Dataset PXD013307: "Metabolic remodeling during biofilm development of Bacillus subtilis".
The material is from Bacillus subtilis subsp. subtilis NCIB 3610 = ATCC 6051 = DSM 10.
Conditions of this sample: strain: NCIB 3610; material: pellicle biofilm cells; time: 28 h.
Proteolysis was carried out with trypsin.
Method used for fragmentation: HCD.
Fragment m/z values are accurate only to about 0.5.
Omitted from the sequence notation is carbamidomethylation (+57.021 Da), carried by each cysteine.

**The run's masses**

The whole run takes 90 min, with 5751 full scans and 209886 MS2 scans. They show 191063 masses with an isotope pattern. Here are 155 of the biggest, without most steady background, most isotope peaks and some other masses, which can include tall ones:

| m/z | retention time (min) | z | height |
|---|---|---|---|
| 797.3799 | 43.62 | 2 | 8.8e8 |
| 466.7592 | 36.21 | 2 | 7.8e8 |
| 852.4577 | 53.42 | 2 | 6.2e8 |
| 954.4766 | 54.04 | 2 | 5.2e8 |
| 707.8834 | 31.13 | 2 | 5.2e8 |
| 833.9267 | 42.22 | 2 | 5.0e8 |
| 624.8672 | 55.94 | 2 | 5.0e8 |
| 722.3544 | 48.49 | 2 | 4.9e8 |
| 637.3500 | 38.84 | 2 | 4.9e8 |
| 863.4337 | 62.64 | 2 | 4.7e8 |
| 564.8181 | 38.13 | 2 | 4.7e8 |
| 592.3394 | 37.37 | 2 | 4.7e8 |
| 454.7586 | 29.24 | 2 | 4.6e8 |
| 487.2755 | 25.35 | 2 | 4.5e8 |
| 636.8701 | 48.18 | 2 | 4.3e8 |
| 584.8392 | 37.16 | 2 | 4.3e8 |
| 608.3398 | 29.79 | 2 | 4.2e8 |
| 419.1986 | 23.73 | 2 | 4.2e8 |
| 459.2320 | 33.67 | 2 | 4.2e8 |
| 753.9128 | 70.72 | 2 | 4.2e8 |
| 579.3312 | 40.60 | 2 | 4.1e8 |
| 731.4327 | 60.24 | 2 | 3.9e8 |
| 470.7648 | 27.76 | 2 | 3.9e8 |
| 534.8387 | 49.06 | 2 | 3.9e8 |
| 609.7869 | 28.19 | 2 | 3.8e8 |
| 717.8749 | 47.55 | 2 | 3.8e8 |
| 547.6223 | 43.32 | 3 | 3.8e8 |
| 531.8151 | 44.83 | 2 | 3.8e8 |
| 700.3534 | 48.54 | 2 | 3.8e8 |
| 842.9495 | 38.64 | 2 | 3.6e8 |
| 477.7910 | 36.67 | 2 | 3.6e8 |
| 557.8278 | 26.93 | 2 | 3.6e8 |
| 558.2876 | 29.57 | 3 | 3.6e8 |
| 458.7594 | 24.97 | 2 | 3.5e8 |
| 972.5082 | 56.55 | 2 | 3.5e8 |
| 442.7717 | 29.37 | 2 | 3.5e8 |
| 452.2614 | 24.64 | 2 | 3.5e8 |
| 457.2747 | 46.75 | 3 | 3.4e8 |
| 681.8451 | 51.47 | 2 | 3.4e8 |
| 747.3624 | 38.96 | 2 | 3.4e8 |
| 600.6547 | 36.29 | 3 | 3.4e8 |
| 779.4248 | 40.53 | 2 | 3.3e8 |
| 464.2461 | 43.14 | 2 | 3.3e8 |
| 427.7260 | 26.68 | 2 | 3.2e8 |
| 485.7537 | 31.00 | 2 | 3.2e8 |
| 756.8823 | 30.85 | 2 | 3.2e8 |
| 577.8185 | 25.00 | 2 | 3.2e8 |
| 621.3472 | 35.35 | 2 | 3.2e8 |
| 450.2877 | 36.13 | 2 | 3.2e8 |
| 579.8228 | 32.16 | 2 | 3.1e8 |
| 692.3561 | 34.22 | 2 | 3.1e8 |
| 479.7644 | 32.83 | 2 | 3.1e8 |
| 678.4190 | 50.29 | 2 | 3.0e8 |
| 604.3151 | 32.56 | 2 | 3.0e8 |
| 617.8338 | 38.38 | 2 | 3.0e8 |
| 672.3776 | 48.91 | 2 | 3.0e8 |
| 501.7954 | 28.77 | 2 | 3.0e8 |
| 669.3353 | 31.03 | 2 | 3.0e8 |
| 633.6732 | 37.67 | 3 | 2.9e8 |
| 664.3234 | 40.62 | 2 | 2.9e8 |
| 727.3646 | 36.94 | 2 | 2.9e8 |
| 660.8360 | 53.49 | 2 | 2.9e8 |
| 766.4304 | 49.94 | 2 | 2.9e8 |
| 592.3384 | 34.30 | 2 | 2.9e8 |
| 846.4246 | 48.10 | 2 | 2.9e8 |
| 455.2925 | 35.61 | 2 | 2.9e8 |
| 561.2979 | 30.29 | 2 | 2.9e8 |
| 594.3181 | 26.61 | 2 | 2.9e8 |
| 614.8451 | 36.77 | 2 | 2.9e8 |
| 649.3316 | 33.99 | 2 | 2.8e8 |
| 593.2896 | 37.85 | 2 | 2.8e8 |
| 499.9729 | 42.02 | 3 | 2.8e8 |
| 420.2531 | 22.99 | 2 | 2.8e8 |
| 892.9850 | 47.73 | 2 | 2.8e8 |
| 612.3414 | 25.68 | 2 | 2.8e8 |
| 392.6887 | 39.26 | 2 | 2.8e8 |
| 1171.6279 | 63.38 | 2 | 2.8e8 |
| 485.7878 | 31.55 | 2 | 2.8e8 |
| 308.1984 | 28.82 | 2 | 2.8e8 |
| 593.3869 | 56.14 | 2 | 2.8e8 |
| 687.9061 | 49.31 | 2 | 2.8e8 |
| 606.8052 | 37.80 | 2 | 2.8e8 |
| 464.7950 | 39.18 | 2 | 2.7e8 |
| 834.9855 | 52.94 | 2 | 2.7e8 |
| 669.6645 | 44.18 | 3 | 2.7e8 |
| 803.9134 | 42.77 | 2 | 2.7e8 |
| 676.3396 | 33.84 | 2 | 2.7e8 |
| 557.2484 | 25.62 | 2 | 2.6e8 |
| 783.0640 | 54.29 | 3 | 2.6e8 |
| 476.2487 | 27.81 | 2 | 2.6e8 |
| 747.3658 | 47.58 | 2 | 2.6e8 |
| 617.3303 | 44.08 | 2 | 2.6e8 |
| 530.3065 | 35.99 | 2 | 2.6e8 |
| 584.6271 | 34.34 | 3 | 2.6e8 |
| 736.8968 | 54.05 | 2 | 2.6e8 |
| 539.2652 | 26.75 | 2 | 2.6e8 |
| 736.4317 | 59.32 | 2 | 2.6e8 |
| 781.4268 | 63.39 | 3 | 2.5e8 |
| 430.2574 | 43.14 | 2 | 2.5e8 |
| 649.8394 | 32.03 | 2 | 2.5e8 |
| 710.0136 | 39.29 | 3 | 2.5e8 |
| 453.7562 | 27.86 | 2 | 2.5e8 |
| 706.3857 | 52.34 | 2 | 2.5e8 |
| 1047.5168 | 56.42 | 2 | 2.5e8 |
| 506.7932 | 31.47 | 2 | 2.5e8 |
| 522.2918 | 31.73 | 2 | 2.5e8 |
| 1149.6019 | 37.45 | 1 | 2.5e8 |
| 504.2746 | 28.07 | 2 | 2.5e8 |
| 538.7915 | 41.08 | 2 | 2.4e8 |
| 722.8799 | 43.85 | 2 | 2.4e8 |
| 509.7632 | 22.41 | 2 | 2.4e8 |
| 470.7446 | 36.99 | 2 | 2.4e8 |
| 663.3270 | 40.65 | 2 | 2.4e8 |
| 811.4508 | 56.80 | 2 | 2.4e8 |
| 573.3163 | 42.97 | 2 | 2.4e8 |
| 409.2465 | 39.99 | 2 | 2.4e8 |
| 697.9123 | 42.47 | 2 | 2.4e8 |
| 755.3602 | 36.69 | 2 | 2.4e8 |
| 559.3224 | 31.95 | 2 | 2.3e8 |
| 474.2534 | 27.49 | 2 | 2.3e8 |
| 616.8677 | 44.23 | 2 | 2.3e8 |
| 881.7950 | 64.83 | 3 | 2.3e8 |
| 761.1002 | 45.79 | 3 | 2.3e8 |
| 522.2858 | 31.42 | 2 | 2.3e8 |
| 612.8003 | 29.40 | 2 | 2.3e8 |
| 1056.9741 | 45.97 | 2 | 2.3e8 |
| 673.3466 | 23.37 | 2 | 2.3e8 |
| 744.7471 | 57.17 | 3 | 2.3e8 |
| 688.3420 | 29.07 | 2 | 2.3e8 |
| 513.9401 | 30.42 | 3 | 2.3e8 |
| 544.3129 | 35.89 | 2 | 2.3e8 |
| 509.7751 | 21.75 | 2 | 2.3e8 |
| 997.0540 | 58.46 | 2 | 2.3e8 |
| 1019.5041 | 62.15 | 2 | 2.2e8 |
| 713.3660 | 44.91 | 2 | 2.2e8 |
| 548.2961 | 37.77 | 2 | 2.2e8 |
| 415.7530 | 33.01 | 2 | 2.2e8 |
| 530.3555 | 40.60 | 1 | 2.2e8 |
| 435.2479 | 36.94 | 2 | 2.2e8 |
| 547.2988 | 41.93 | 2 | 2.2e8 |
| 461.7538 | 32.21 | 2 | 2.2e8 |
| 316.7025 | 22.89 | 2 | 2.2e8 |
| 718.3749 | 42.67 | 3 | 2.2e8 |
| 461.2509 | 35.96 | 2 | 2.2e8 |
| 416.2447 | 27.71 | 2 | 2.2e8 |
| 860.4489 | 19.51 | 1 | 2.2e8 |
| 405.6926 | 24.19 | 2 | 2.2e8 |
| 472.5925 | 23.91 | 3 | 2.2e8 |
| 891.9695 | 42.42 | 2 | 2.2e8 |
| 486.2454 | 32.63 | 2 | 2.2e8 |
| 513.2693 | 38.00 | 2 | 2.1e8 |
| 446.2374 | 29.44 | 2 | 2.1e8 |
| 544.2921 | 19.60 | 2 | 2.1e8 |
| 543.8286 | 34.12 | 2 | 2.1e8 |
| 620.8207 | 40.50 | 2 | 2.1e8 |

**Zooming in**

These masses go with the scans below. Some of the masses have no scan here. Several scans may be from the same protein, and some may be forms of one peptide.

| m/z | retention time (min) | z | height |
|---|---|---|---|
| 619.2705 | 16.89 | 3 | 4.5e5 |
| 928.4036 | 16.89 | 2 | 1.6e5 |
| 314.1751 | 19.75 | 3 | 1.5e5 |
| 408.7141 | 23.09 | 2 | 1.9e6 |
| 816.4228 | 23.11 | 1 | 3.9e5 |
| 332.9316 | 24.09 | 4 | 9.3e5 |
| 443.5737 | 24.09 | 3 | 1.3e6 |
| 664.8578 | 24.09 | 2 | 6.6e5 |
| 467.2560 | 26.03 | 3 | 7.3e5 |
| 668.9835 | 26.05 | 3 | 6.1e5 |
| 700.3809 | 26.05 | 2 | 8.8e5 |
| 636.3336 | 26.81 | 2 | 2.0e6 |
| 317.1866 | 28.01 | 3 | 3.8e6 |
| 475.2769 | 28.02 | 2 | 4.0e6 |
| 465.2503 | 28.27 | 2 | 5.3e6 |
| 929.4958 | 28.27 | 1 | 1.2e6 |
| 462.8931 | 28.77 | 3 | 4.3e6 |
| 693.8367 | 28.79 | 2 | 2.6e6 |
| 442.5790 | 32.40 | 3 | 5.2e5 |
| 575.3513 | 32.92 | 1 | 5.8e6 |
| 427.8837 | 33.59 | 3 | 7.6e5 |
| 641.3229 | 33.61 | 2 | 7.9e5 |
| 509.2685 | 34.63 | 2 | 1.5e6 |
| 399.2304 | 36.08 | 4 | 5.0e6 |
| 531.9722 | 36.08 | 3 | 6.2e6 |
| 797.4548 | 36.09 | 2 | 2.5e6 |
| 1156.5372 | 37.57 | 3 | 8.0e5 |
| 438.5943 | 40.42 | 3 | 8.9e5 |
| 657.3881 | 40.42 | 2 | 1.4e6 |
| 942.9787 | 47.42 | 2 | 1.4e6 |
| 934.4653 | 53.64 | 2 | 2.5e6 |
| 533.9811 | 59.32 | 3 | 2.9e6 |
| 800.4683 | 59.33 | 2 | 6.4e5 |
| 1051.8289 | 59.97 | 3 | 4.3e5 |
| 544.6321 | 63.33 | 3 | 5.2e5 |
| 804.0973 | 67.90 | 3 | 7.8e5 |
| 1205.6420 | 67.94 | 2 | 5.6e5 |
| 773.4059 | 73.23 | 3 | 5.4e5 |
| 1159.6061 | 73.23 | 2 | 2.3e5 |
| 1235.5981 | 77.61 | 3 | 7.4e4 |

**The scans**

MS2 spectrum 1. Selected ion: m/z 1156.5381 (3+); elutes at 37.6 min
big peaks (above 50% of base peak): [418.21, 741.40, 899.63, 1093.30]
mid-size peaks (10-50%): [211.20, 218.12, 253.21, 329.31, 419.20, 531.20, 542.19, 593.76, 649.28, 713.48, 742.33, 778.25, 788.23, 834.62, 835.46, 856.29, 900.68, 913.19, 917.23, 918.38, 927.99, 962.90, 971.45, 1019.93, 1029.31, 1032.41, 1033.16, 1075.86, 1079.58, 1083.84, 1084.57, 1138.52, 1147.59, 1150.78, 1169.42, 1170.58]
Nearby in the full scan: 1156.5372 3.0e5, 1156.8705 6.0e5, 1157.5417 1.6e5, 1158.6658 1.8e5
Possible identities:
* IREEFLEDHQQENEGSNEPAEEDPLIAEAK isolated at M+1 - 0.85
* IREEFLEDHQQENEGSN(deam)EPAEEDPLIAEAK - 0.15
From: DNA polymerase III subunit tau (dnaX, P09122)
Fragment assignments (top candidate):
b18^2 1093.30
y7 741.40
y4 418.21
b14^2 or y17^2 899.63
y2 218.12
b9 1169.42
b8 1032.41
y5 531.20
b7 917.23
b10^2 649.28
b12^2 778.25
y4 iso1 419.20
b15^2 927.99
y7 iso1 742.33
b6 788.23
b7 iso1 918.38
b16^2 971.45
b11^2 713.48
y8 856.29
b9 iso1 1170.58
b18-H2O^2 or b28^3 1083.84
y16^2 835.46
b2-NH3 253.21

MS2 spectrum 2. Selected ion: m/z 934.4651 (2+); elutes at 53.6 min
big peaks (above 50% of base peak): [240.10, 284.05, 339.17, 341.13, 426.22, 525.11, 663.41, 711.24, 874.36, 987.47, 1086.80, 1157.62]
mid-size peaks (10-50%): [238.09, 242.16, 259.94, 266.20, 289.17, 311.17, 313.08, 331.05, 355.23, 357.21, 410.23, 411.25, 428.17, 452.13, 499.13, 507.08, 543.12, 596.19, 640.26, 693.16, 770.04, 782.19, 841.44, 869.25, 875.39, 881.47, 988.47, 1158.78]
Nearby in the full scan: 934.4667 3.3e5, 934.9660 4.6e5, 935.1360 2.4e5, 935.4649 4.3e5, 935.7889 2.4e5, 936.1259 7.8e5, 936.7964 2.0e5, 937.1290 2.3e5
Possible identities:
* (pyro)-QTAGSDPAAVIYDAVHAAK - 0.99
From: Signal recognition particle receptor FtsY (ftsY, P51835)
Fragment assignments:
y9 987.47
b4 341.13
y4 426.22
b8 or y7 711.24
y8 874.36
y11 1157.62
b6-H2O 525.11
b3 284.05
y13^2 663.41
y9 iso1 988.47
b6 543.12
y6 596.19
b7 640.26
b9 782.19
a4 313.08
b5 428.17
y3 289.17
y8 iso1 875.39
y11 iso1 1158.78
b8-H2O 693.16
b10 881.47

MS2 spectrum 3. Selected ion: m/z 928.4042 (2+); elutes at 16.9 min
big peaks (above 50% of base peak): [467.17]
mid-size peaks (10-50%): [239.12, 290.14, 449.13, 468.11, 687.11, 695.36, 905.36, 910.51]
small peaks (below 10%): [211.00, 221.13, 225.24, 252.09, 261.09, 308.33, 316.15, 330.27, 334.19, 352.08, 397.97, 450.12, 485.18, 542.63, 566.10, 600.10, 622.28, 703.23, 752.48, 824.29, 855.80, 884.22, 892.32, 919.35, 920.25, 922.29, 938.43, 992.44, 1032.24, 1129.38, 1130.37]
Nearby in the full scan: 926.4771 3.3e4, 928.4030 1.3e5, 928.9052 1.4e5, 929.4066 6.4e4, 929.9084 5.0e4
Possible identities:
* HTIDPPQENHSDSHNQ - 0.99
From: Uncharacterized membrane protein YtzI (ytzI, C0H3Q1)
Fragment assignments:
b4 467.17
b2 239.12
b4-H2O 449.13
y12^2 695.36
y6 687.11
y4 485.18
b4-H2O iso1 450.12
y2 261.09
a2 211.00
b2-H2O 221.13
y7 824.29
y8 938.43
precursor-H2O^2 919.35
b3 352.08
y5 600.10
b3-H2O 334.19

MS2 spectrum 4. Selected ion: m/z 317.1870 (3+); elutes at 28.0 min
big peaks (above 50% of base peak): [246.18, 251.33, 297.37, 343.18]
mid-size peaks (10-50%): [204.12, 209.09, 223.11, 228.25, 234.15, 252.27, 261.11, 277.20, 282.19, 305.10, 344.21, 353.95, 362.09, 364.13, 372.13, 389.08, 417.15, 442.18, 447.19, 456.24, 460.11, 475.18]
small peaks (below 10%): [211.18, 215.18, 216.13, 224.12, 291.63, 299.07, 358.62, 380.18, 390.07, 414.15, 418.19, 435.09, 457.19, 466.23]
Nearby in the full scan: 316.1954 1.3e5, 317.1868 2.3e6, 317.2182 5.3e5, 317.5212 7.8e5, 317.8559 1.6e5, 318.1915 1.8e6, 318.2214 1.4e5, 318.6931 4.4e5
Possible identities:
* NELHIPVK - 0.98
From: Signal recognition particle receptor FtsY (ftsY, P51835)
Fragment assignments:
y3 343.18
y2 246.18
y5^2 297.37
y6^2 353.95
y4 456.24
y4 iso1 457.19
a4 466.23

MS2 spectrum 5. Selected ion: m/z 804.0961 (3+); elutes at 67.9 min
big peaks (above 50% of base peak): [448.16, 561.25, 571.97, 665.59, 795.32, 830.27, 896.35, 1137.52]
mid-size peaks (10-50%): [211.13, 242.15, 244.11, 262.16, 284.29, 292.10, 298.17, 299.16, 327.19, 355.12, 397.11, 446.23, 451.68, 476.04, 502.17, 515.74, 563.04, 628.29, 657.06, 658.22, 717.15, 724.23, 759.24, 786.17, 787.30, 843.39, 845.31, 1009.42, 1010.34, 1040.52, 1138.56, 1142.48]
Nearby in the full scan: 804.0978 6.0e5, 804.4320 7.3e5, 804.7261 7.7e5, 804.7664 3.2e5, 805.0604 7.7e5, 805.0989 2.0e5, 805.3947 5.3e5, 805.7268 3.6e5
Possible identities:
* IGLAGTSMGGITTLGALTAYDWIK - 0.90
From: Putative esterase YitV (yitV, P70948)
Fragment assignments:
y7 896.35
b13-H2O^2 571.97
b15^2 665.59
y10 1137.52
y4 561.25
y6 795.32
y10 iso1 1138.56
y5 724.23
y2-H2O 242.15
y8 1009.42
b15-H2O^2 657.06
y3 446.23
b4 355.12
b14-H2O^2 628.29
a4 327.19
b13-H2O 1142.48
y8 iso1 1010.34
b10 845.31

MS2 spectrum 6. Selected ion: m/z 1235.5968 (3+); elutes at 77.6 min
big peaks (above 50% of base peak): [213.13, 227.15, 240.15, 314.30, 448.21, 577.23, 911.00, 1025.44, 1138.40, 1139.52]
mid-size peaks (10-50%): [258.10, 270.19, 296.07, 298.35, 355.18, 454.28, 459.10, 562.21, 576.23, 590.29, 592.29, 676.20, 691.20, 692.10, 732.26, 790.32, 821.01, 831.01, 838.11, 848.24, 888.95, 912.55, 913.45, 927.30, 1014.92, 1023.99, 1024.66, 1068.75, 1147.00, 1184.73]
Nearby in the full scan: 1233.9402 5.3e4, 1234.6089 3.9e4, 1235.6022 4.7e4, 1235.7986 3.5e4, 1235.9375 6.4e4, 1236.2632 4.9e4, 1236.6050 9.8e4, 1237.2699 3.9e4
Possible identities:
* LVGLGEKVDDLQEFDPESYVYGLFSDLVEKADD - 0.90
From: Signal recognition particle receptor FtsY (ftsY, P51835)
Fragment assignments:
y5 577.23
y4 448.21
b11 1139.52
y16^2 911.00
y10 1138.40
b2 213.13
y6 676.20
b3 270.19
y18^2 1023.99

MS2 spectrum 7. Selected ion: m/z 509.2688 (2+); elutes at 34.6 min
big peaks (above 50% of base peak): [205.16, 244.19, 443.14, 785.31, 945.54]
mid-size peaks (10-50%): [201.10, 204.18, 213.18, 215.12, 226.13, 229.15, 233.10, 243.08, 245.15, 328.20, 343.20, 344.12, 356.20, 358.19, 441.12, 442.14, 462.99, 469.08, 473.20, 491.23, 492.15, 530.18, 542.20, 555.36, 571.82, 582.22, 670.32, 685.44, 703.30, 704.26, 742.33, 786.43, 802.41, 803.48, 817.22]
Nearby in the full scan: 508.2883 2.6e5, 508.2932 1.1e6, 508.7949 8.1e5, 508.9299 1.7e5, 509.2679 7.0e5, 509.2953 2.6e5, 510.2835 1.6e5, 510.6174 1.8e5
Possible identities:
* TMDDLVVPK - 0.99
From: Uncharacterized protein YxiS (yxiS, P42310)
Fragment assignments:
y2 244.19
a2 205.16
y7 785.31
y3 343.20
b2 233.10
y7 iso1 786.43
b2-H2O 215.12
y2-H2O 226.13
y5 555.36
y6 670.32
b4 462.99

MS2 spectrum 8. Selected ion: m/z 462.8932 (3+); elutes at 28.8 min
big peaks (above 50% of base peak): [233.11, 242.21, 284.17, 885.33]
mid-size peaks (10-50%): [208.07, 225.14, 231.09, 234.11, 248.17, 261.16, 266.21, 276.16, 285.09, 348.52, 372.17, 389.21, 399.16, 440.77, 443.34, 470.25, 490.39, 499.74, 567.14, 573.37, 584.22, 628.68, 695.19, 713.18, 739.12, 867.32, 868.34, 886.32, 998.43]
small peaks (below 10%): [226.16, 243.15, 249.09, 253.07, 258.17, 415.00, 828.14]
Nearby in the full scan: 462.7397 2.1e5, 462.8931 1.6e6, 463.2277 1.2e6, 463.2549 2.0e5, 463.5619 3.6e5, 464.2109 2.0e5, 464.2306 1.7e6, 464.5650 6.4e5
Possible identities:
* LQFIGDENADHK - 0.99
From: Putative esterase YitV (yitV, P70948)
Fragment assignments:
y8 885.33
b2 242.21
y2 284.17
y8 iso1 886.32
b2-NH3 225.14
y8^2 443.34
y2-H2O 266.21
y5 584.22
y8-H2O 867.32
b3 389.21
y4 470.25
y6 713.18
y3 399.16
y9^2 499.74
b3-NH3 372.17
y8-H2O iso1 868.34
y10^2 573.37
y9 998.43
y7 828.14
y7^2 415.00

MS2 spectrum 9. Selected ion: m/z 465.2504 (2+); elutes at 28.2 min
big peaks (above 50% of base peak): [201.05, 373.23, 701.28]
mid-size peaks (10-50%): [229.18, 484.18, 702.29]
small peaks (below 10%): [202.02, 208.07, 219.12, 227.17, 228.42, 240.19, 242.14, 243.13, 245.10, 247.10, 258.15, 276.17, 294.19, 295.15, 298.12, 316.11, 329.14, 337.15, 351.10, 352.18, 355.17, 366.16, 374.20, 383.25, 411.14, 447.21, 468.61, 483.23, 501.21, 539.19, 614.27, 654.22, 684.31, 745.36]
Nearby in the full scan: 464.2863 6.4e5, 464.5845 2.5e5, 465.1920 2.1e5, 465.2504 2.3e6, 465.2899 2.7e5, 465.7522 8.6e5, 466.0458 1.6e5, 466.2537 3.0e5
Possible identities:
* DLSLQPEK - 0.99
From: Putative esterase YitV (yitV, P70948)
Fragment assignments:
a2 201.05
y3 373.23
y6 701.28
b2 229.18
y4-NH3 484.18
y6 iso1 702.29
y5 614.27
y4-H2O 483.23
b3-H2O 298.12
y2 276.17
y3-H2O 355.17
y2-H2O 258.15
y3 iso1 374.20
y4 501.21
b3 316.11
b6 654.22
b4-H2O 411.14
y6-NH3 684.31
b5-H2O 539.19

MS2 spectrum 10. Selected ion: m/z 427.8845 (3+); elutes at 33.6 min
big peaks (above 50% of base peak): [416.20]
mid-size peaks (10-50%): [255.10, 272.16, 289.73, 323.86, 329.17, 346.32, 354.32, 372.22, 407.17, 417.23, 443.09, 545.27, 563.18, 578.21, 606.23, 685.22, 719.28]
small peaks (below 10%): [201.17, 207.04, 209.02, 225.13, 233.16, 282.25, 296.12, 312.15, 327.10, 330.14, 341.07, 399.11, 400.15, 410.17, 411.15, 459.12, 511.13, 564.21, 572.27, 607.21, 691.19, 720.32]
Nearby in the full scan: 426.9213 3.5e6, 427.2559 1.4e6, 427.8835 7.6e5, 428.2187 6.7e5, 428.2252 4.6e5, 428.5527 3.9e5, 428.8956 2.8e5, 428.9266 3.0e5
Possible identities:
* FSHAYLFSGPR - 0.99
From: DNA polymerase III subunit tau (dnaX, P09122)
Fragment assignments:
y4 416.20
y5 563.18
y3 329.17
b5 606.23
b6 719.28
b4 443.09
b3 372.22
y4 iso1 417.23
b10-H2O^2 or y5-H2O 545.27
y2 272.16
y2-NH3 255.10
y5 iso1 564.21
b5 iso1 607.21
y5^2 282.25
y3-NH3 312.15
b6 iso1 720.32
a2 207.04
y4-NH3 399.11

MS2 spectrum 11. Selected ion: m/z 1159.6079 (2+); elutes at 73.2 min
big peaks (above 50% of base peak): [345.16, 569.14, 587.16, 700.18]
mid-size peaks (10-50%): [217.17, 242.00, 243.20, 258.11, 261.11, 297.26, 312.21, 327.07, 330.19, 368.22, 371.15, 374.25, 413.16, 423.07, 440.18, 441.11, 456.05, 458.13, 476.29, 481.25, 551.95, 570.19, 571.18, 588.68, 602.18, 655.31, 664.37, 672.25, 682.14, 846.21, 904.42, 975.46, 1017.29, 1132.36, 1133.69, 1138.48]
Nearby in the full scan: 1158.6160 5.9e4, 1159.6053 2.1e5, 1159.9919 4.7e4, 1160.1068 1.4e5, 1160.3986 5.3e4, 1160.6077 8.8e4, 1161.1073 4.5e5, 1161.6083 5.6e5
Possible identities:
* ELSEQIPAQALYEMIDILNK - 0.99
From: DNA polymerase III subunit tau (dnaX, P09122)
Fragment assignments:
b5 587.16
b6 700.18
b5-H2O 569.14
b6-H2O 682.14
y2 261.11
b3-H2O 312.21
y9 1138.48
y5 602.18
y3 374.25
a6 672.25
b4-H2O 441.11
y8 975.46
b2 243.20
y7 846.21
b3 330.19

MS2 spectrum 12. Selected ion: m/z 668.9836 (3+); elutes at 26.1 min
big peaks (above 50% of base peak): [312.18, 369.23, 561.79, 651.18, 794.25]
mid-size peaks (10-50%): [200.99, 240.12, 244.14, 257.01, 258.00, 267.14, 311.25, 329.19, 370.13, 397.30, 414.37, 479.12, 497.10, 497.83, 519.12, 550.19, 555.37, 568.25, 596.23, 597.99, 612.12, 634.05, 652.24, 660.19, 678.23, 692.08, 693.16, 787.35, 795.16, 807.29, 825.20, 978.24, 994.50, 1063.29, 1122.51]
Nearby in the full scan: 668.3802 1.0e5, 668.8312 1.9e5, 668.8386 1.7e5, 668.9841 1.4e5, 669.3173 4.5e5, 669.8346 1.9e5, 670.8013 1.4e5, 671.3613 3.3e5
Possible identities: not identified

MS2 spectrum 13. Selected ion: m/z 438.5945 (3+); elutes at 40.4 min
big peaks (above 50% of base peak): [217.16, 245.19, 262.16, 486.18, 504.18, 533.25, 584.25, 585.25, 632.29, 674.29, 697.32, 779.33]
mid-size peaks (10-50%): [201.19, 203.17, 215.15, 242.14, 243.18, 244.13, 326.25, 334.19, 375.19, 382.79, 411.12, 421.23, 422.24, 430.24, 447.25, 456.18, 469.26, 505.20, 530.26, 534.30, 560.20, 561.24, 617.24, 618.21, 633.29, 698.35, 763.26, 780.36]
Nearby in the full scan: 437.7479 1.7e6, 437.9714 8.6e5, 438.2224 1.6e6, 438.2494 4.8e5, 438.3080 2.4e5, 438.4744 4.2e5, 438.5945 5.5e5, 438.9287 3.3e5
Possible identities:
* KLVGADLIEIKD - 0.99
From: DNA polymerase III subunit tau (dnaX, P09122)
Fragment assignments:
b6 584.25
y2 262.16
b7 697.32
y4 504.18
b7 iso1 698.35
y3 375.19
b2 242.14
y5 617.24
y4 iso1 505.20
b5 469.26

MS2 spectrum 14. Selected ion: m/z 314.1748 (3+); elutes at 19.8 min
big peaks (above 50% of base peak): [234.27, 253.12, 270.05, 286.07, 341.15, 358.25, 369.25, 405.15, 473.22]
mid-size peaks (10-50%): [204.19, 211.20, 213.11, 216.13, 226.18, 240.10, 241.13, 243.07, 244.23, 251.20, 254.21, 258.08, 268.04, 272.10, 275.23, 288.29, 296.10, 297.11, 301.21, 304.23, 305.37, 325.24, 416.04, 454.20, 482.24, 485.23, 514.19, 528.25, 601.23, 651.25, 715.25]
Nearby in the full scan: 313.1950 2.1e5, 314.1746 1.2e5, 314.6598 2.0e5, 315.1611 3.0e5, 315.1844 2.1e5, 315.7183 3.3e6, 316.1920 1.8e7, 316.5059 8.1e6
Possible identities: no peptide assigned

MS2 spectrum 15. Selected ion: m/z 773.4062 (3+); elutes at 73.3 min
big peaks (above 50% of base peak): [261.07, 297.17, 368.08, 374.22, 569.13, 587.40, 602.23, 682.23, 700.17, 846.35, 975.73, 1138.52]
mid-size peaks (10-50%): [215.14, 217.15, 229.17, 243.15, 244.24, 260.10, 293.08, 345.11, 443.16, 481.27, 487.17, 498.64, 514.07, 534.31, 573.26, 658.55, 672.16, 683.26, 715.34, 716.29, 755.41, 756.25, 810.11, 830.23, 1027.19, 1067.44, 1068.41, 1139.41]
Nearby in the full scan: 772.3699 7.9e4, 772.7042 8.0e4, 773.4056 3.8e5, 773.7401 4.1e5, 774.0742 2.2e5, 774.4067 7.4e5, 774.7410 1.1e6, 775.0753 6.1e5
The same neutral mass as scan 11, in a different charge state and at about the same time. The peaks in common include that scan's b6, y2, y3, y5, y7 and y9.
Possible identities:
* ELSEQIPAQALYEMIDILNK - 0.99
From: DNA polymerase III subunit tau (dnaX, P09122)
Fragment assignments:
y9 1138.52
y2 261.07
b6 700.17
y7 846.35
y3 374.22
y5 602.23
y14^2 810.11
y4 487.17
b2 or y2-H2O 243.15
b10^2 534.31
b10 1067.44
a2 215.14
y6 715.34
y9 iso1 1139.41
b10 iso1 1068.41
b12^2 672.16

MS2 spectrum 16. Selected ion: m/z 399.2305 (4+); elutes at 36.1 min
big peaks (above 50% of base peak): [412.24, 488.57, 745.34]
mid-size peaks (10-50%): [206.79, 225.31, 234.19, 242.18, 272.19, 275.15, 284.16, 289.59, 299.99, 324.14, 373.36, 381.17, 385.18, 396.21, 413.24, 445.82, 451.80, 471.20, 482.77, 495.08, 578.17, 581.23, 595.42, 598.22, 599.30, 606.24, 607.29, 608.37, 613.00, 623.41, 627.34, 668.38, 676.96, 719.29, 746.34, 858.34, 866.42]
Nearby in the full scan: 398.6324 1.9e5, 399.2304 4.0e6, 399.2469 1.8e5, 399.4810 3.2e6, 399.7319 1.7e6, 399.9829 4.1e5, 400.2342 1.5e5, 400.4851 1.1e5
Possible identities:
* LQQRPLLFWHGAK - 0.99
From: Putative esterase YitV (yitV, P70948)
Fragment assignments:
y4 412.24
y6 745.34
y5 598.22
y3 275.15
y11^3 451.80
y6^2 373.36
y6 iso1 746.34
b5 623.41
y4 iso1 413.24
y5-NH3 581.23
y10^2 613.00
y11^2 676.96
b2 242.18
y7 858.34
y4^2 206.79

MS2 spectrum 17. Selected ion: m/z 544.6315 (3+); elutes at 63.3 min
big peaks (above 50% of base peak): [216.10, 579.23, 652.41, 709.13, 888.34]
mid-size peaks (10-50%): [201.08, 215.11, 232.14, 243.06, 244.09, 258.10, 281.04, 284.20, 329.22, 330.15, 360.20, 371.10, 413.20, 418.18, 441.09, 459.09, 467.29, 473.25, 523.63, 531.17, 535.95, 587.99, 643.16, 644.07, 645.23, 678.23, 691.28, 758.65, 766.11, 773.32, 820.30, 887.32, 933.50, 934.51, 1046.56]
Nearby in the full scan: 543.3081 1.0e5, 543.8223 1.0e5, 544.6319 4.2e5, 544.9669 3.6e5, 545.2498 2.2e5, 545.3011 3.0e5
Possible identities:
* TNLEQILESMLGKR - 0.99
From: DNA polymerase III subunit tau (dnaX, P09122)
Fragment assignments:
y12^2 709.13
b2 216.10
y11^2 652.41
y8 933.50
y7 820.30
y6 691.28
y10^2 587.99
y3 360.20
y8^2 467.29
y4 473.25
b3 329.22
y9^2 523.63
y9 1046.56
y8 iso1 934.51
y13^2 766.11
b4-NH3 441.09

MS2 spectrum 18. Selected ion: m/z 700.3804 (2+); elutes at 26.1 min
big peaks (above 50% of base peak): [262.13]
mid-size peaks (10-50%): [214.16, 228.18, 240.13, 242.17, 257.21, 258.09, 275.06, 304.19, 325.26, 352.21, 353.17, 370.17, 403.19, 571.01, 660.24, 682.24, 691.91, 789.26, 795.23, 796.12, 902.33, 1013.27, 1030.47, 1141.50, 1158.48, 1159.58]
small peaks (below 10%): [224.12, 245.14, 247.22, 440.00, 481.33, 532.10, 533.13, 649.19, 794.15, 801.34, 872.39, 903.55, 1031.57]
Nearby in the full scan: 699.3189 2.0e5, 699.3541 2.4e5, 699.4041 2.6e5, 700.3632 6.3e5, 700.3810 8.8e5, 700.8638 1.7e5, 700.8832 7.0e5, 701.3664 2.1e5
Possible identities:
* KIQQLEQEVER - 0.99
From: DNA polymerase III subunit tau (dnaX, P09122)
Fragment assignments:
y9 1158.48
y7 902.33
y6 789.26
y8 1030.47
y9-H2O^2 571.01
y9 iso1 1159.58
y9-NH3 1141.50
b3 370.17
b2 242.17
y5 660.24
b3-NH3 353.17
y2 304.19
y3 403.19
b3-H2O 352.21
a2 214.16
y8 iso1 1031.57
y4 532.10
b2-H2O 224.12
b4-NH3 481.33

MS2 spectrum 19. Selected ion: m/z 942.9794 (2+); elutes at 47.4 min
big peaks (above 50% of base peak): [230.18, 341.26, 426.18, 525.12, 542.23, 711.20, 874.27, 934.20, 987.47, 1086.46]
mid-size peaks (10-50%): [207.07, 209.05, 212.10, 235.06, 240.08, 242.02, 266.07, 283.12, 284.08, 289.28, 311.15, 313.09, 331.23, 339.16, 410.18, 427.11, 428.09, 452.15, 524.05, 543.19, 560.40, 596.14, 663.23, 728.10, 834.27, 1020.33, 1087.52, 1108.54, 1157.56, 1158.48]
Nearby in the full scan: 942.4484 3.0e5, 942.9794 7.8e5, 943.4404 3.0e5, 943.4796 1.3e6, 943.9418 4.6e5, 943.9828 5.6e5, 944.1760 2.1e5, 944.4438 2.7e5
Compared with scan 2, the neutral mass is about 17.03 Da heavier. The peaks in common include scan 2's y3, y4, y6, y8, y9, y11 and y13^2. Shifted by that mass: that scan's b6 to 560.40.
Possible identities:
* QTAGSDPAAVIYDAVHAAK - 0.99
From: Signal recognition particle receptor FtsY (ftsY, P51835)
Fragment assignments:
b6-H2O 542.23
y4 426.18
y9 987.47
precursor-H2O^2 934.20
y8 874.27
y5 525.12
b2 230.18
y10 1086.46
y7 711.20
y11 1157.56
y6 596.14
b2-H2O 212.10
b3-NH3 284.08
b6-H2O iso1 543.19
y3 289.28
b6 560.40
b17^2 834.27
y10 iso1 1087.52
y11 iso1 1158.48
b8 728.10
b3-H2O 283.12
y13^2 663.23

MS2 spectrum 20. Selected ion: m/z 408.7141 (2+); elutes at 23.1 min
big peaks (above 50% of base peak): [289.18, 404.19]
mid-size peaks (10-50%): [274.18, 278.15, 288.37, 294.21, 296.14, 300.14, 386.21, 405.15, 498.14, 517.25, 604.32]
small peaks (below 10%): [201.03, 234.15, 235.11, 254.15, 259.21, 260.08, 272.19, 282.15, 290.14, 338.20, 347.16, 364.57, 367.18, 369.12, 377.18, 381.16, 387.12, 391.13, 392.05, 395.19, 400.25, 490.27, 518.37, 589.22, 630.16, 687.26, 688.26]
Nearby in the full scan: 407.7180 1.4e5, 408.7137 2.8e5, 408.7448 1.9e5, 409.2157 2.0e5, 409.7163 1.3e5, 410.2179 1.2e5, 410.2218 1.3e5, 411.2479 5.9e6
Possible identities:
* EGLIDGGR - 0.95
From: Putative esterase YitV (yitV, P70948)
Fragment assignments:
y4 404.19
y3 289.18
y5 517.25
b3 300.14
y4 iso1 405.15
y4-H2O 386.21
b3-H2O 282.15
y5 iso1 518.37
b4-H2O 395.19
y5^2 259.21

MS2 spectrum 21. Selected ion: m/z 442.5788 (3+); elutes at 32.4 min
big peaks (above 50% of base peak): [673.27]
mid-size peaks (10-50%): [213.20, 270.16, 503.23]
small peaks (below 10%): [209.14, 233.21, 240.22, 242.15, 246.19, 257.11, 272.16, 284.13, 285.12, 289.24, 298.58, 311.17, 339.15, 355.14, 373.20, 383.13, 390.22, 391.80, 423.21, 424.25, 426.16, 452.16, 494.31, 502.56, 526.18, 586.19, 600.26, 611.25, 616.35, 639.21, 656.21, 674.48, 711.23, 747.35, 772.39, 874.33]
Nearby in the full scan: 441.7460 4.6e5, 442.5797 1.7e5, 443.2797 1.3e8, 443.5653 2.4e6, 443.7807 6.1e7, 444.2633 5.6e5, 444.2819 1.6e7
Against scan 19, the neutral mass is about 559.23 Da lighter. Shared peaks include that scan's y3, y4, y7 and y8.
Possible identities:
* PAAVIYDAVHAAK - 0.90
From: Signal recognition particle receptor FtsY (ftsY, P51835)
Fragment assignments:
b4 339.15
b3 240.22
a4 311.17
y3 289.24
y7 711.23
y8 874.33
y4 426.16

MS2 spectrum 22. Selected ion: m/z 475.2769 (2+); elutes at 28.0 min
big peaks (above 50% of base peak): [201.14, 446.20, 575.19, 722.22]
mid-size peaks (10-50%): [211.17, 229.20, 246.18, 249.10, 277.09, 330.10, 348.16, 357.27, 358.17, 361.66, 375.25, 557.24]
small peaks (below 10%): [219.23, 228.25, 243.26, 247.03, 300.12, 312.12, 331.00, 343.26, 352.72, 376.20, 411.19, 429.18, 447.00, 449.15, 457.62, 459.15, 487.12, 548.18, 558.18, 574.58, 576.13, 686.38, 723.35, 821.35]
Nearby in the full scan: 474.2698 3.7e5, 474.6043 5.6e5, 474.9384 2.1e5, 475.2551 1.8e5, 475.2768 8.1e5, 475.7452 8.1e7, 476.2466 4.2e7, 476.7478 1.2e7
Possible identities:
* NLEHIPVK - 0.40
* NELHIPVK - 0.20
* something else - 0.40
Fragment assignments (top candidate):
y6 722.22
y2 246.18
y6^2 361.66
b3 357.27
b2-NH3 211.17
b6^2 or y6-H2O^2 352.72
b6-H2O 686.38
y6 iso1 723.35
y3 343.26

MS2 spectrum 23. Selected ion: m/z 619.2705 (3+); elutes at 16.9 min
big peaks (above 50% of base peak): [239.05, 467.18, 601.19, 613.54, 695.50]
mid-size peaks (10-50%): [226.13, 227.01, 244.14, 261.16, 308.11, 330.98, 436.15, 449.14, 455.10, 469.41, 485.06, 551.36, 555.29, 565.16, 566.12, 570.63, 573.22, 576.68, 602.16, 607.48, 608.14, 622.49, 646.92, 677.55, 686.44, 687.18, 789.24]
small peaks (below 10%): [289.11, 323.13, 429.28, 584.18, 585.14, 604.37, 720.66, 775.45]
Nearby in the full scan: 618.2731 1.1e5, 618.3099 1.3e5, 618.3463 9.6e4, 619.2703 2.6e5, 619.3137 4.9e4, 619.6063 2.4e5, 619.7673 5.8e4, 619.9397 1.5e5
Same neutral mass as scan 3, at another charge and at about the same time. The peaks in common include scan 3's b2, b4, y2, y4, y6 and y12^2.
Possible identities:
* HTIDPPQENHSDSHNQ - 0.99
From: Uncharacterized membrane protein YtzI (ytzI, C0H3Q1)
Fragment assignments:
y12^2 695.50
b4 467.18
b2 239.05
precursor-H2O^3 613.54
b4-H2O 449.14
y6 687.18
b12^2 686.44
y2 261.16
y4 485.06
b7 789.24
y11^2 646.92
b10^2 585.14

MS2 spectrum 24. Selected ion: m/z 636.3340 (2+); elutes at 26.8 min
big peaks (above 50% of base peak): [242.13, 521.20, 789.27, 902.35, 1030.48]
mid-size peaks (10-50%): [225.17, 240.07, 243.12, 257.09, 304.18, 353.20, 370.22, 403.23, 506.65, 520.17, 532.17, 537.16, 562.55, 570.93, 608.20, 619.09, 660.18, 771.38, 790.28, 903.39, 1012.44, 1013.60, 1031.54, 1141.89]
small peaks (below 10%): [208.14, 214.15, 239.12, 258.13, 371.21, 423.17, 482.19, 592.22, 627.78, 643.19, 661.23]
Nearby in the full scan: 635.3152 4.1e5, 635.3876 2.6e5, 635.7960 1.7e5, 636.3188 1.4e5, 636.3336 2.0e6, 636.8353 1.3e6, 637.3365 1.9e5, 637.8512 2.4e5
Compared with scan 18, the neutral mass is about 128.09 Da lighter. The peaks in common include scan 18's y2, y3, y4, y5, y6, y7 and y8. Shifted by that mass: scan 18's b3 to 242.13 (b2 here).
Possible identities:
* IQQLEQEVER - 0.99
From: DNA polymerase III subunit tau (dnaX, P09122)
Fragment assignments:
y8 1030.48
b2 242.13
y7 902.35
y6 789.27
y8 iso1 1031.54
y9-H2O^2 570.93
y5 660.18
b2-NH3 225.17
b3 370.22
y4 532.17
y3 403.23
y8-H2O 1012.44
y6 iso1 790.28
y7 iso1 903.39
b3-NH3 353.20
y2 304.18
y6-H2O 771.38
a2 214.15
y5-NH3 643.19
y5 iso1 661.23
b3 iso1 371.21

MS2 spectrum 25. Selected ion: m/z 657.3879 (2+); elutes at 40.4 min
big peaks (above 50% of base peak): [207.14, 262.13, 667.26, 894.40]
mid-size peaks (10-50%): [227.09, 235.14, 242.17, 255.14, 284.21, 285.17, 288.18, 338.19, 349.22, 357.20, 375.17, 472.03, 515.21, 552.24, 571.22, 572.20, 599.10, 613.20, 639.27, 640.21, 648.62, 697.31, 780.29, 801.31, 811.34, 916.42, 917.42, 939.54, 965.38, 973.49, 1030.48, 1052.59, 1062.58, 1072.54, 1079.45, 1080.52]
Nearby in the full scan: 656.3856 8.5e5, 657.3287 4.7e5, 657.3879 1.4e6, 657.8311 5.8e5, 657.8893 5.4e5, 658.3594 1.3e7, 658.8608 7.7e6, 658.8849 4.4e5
Same neutral mass as scan 13, in a different charge state and at about the same time. Recurring here: scan 13's b2, b7, y2 and y3.
Possible identities:
* KLVGADLIEIKD - 0.99
From: DNA polymerase III subunit tau (dnaX, P09122)
Fragment assignments:
y2 262.13
b9 939.54
precursor-H2O^2 648.62
b2 242.17
y8 916.42
y10 1072.54
y3 375.17
y3-H2O 357.20
b7^2 349.22
y9 973.49
b10 1052.59
b7 697.31

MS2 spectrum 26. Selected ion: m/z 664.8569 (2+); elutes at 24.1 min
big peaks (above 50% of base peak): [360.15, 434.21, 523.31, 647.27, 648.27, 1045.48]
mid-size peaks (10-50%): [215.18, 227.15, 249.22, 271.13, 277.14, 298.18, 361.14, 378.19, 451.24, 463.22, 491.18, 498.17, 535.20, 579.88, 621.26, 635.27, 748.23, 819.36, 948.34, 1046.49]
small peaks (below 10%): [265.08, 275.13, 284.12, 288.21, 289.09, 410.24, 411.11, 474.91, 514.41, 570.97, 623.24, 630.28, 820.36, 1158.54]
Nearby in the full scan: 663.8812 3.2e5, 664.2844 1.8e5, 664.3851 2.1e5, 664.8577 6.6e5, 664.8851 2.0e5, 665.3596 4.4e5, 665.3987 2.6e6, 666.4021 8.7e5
Possible identities:
* AVLPEALHHGER - 0.99
From: Putative esterase YitV (yitV, P70948)
Fragment assignments:
y9^2 523.31
y9 1045.48
y9 iso1 1046.49
y5 635.27
y4 498.17
y10^2 579.88
y7 819.36
y6 748.23
y3 361.14
y8 948.34
b3 284.12
y7^2 410.24
y8^2 474.91
y9-H2O^2 514.41
y10-H2O^2 570.97
y7 iso1 820.36
y10 1158.54

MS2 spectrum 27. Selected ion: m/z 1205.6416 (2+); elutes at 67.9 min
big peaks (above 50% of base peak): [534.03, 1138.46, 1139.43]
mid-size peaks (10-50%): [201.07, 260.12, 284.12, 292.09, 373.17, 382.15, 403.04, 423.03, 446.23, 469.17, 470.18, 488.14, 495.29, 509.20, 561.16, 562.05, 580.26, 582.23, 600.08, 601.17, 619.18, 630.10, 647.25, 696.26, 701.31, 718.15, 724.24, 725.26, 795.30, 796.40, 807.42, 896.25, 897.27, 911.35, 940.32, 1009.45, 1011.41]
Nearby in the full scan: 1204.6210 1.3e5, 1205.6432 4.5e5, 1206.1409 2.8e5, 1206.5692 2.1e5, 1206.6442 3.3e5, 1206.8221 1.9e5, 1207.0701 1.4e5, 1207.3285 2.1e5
The same neutral mass as scan 5, at another charge and at about the same time. Recurring here: scan 5's y3, y4, y5, y6, y7 and y8.
Possible identities:
* IGLAGTSMGGITTLGALTAYDWIK - 0.90
From: Putative esterase YitV (yitV, P70948)
Fragment assignments:
y5 724.24
b3 284.12
y3 446.23
b6-H2O 495.29
y4 561.16
y2 260.12
b7-H2O 582.23
y8 1009.45
y6 795.30
y7 896.25

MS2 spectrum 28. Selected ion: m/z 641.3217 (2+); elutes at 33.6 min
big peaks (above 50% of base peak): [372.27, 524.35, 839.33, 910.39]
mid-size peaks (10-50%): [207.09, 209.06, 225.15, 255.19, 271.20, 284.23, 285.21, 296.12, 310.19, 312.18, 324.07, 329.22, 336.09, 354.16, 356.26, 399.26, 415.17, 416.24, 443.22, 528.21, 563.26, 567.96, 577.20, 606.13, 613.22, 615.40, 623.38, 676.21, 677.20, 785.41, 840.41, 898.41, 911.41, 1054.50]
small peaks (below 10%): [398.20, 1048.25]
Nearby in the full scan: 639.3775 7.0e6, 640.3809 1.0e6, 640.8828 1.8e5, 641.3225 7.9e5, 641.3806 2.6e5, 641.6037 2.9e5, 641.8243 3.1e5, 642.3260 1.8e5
Same neutral mass as scan 10, in a different charge state and at about the same time. Recurring here: scan 10's b3, b4, b5, y3, y4 and y5.
Possible identities:
* FSHAYLFSGPR - 0.99
From: DNA polymerase III subunit tau (dnaX, P09122)
Fragment assignments:
y7 839.33
y8 910.39
y9^2 524.35
b3 372.27
b3-H2O 354.16
y8 iso1 911.41
y6 676.21
y5 563.26
y7 iso1 840.41
y10^2 567.96
a2 207.09
y4 416.24
y2-NH3 255.19
b4 443.22
a4 415.17
b5 606.13
y6 iso1 677.20
y3-NH3 312.18
y3 329.22
y4-H2O 398.20

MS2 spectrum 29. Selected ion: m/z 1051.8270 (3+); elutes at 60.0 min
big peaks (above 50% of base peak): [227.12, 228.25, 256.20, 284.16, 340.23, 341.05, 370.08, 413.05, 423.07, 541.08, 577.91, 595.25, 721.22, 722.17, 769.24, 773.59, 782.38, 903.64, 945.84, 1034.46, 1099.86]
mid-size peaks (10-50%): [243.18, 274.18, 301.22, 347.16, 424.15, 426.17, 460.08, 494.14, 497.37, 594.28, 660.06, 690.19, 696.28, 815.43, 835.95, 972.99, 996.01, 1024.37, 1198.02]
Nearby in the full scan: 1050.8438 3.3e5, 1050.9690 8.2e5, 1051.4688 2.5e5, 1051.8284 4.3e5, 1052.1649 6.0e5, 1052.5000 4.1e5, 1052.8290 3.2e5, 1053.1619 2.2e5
Possible identities: no confident match

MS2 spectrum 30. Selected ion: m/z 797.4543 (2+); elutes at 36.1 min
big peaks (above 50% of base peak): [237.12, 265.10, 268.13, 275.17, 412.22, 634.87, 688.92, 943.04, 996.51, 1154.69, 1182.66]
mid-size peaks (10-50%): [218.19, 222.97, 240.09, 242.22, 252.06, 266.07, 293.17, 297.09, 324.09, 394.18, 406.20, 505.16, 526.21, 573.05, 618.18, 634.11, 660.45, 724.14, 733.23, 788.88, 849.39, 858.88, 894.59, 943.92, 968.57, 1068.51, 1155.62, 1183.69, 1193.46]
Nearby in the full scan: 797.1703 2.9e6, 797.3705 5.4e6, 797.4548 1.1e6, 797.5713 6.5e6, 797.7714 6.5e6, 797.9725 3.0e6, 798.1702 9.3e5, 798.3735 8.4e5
Same neutral mass as scan 16, in a different charge state and at about the same time. The peaks in common include scan 16's b2, y3 and y4.
Possible identities:
* LQQRPLLFWHGAK - 0.99
From: Putative esterase YitV (yitV, P70948)
Fragment assignments:
y3 275.17
b9 1182.66
b8 996.51
y4 412.22
b11^2 688.92
precursor-H2O^2 788.88
b9 iso1 1183.69
b10^2 660.45
b7 849.39
b4 526.21
b2 242.22
y4-H2O 394.18
y2 218.19
y9 1068.51

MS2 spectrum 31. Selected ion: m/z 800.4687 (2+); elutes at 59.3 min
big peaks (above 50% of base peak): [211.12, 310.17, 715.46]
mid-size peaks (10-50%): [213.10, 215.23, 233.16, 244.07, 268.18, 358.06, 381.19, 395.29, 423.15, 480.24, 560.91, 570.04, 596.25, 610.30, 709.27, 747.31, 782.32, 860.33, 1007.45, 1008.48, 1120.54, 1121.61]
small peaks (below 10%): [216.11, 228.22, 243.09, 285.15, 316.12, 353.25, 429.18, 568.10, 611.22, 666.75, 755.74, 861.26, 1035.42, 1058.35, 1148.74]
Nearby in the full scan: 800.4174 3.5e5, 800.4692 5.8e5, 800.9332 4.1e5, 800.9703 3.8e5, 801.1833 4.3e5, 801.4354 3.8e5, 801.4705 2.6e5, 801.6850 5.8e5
Possible identities:
* AVPLVIFIHGFTSAK - 0.99
From: Putative esterase YitV (yitV, P70948)
Fragment assignments:
y13^2 715.46
y10 1120.54
y9 1007.45
y6 610.30
y7 747.31
y8 860.33
y10 iso1 1121.61
b4 381.19
y9 iso1 1008.48
b3 268.18
b5 480.24
y10^2 560.91
y12^2 666.75
y8 iso1 861.26
y14-H2O^2 755.74
a4 353.25
y6 iso1 611.22

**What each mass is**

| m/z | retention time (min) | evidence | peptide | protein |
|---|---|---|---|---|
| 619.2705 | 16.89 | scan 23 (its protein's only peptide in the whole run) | HTIDPPQENHSDSHNQ | ytzI (rests on one peptide) |
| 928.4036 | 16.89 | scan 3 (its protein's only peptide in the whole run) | HTIDPPQENHSDSHNQ | ytzI (rests on one peptide) |
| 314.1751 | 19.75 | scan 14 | unknown | - |
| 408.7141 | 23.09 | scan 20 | EGLIDGGR | yitV |
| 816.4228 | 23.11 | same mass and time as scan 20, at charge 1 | EGLIDGGR | yitV |
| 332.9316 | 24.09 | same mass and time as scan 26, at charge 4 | AVLPEALHHGER | yitV |
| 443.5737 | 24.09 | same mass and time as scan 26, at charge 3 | AVLPEALHHGER | yitV |
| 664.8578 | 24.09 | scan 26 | AVLPEALHHGER | yitV |
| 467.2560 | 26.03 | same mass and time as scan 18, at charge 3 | KIQQLEQEVER | dnaX |
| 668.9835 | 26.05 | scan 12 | unknown | - |
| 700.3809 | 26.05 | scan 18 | KIQQLEQEVER | dnaX |
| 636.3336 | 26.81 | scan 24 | IQQLEQEVER | dnaX |
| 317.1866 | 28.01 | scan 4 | NELHIPVK | ftsY |
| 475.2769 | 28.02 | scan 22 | NLEHIPVK (only a guess) | - |
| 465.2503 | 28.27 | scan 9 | DLSLQPEK | yitV |
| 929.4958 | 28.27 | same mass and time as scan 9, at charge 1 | DLSLQPEK | yitV |
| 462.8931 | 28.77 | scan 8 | LQFIGDENADHK | yitV |
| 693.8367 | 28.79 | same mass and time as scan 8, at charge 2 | LQFIGDENADHK | yitV |
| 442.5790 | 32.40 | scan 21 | PAAVIYDAVHAAK | ftsY |
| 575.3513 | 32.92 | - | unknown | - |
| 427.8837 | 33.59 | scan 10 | FSHAYLFSGPR | dnaX |
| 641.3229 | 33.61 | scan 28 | FSHAYLFSGPR | dnaX |
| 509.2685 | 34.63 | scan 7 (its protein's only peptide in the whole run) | TMDDLVVPK | yxiS (rests on one peptide) |
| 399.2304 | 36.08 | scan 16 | LQQRPLLFWHGAK | yitV |
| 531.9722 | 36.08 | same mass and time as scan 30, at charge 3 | LQQRPLLFWHGAK | yitV |
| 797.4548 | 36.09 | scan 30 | LQQRPLLFWHGAK | yitV |
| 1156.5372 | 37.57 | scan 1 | IREEFLEDHQQENEGSNEPAEEDPLIAEAK isolated at M+1 | dnaX |
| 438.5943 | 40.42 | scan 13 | KLVGADLIEIKD | dnaX |
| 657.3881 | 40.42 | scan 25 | KLVGADLIEIKD | dnaX |
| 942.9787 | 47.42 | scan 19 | QTAGSDPAAVIYDAVHAAK | ftsY |
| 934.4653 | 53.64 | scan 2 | (pyro)-QTAGSDPAAVIYDAVHAAK | ftsY |
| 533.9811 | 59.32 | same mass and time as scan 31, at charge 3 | AVPLVIFIHGFTSAK | yitV |
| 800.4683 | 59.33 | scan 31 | AVPLVIFIHGFTSAK | yitV |
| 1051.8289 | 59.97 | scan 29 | unknown | - |
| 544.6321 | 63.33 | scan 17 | TNLEQILESMLGKR | dnaX |
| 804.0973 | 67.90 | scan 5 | IGLAGTSMGGITTLGALTAYDWIK | yitV |
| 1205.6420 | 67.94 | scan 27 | IGLAGTSMGGITTLGALTAYDWIK | yitV |
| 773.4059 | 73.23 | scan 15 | ELSEQIPAQALYEMIDILNK | dnaX |
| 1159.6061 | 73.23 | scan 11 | ELSEQIPAQALYEMIDILNK | dnaX |
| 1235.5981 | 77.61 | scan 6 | LVGLGEKVDDLQEFDPESYVYGLFSDLVEKADD | ftsY |

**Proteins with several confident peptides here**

- Scans 1, 10, 11, 13, 15, 17, 18, 24, 25 and 28: 7 peptides of DNA polymerase III subunit tau (dnaX, P09122). These scans cover residues 37-47, 316-335, 377-387, 495-508 and 522-563 of its 563 residues.
- Scans 2, 4, 6, 19 and 21: 4 peptides of Signal recognition particle receptor FtsY (ftsY, P51835). These scans cover residues 181-199 and 289-329 of its 329 residues.
- Scans 5, 8, 9, 16, 20, 26, 27, 30 and 31: 7 peptides of Putative esterase YitV (yitV, P70948). These scans cover residues 26-40, 57-68, 102-133, 180-200 and 227-238 of its 255 residues.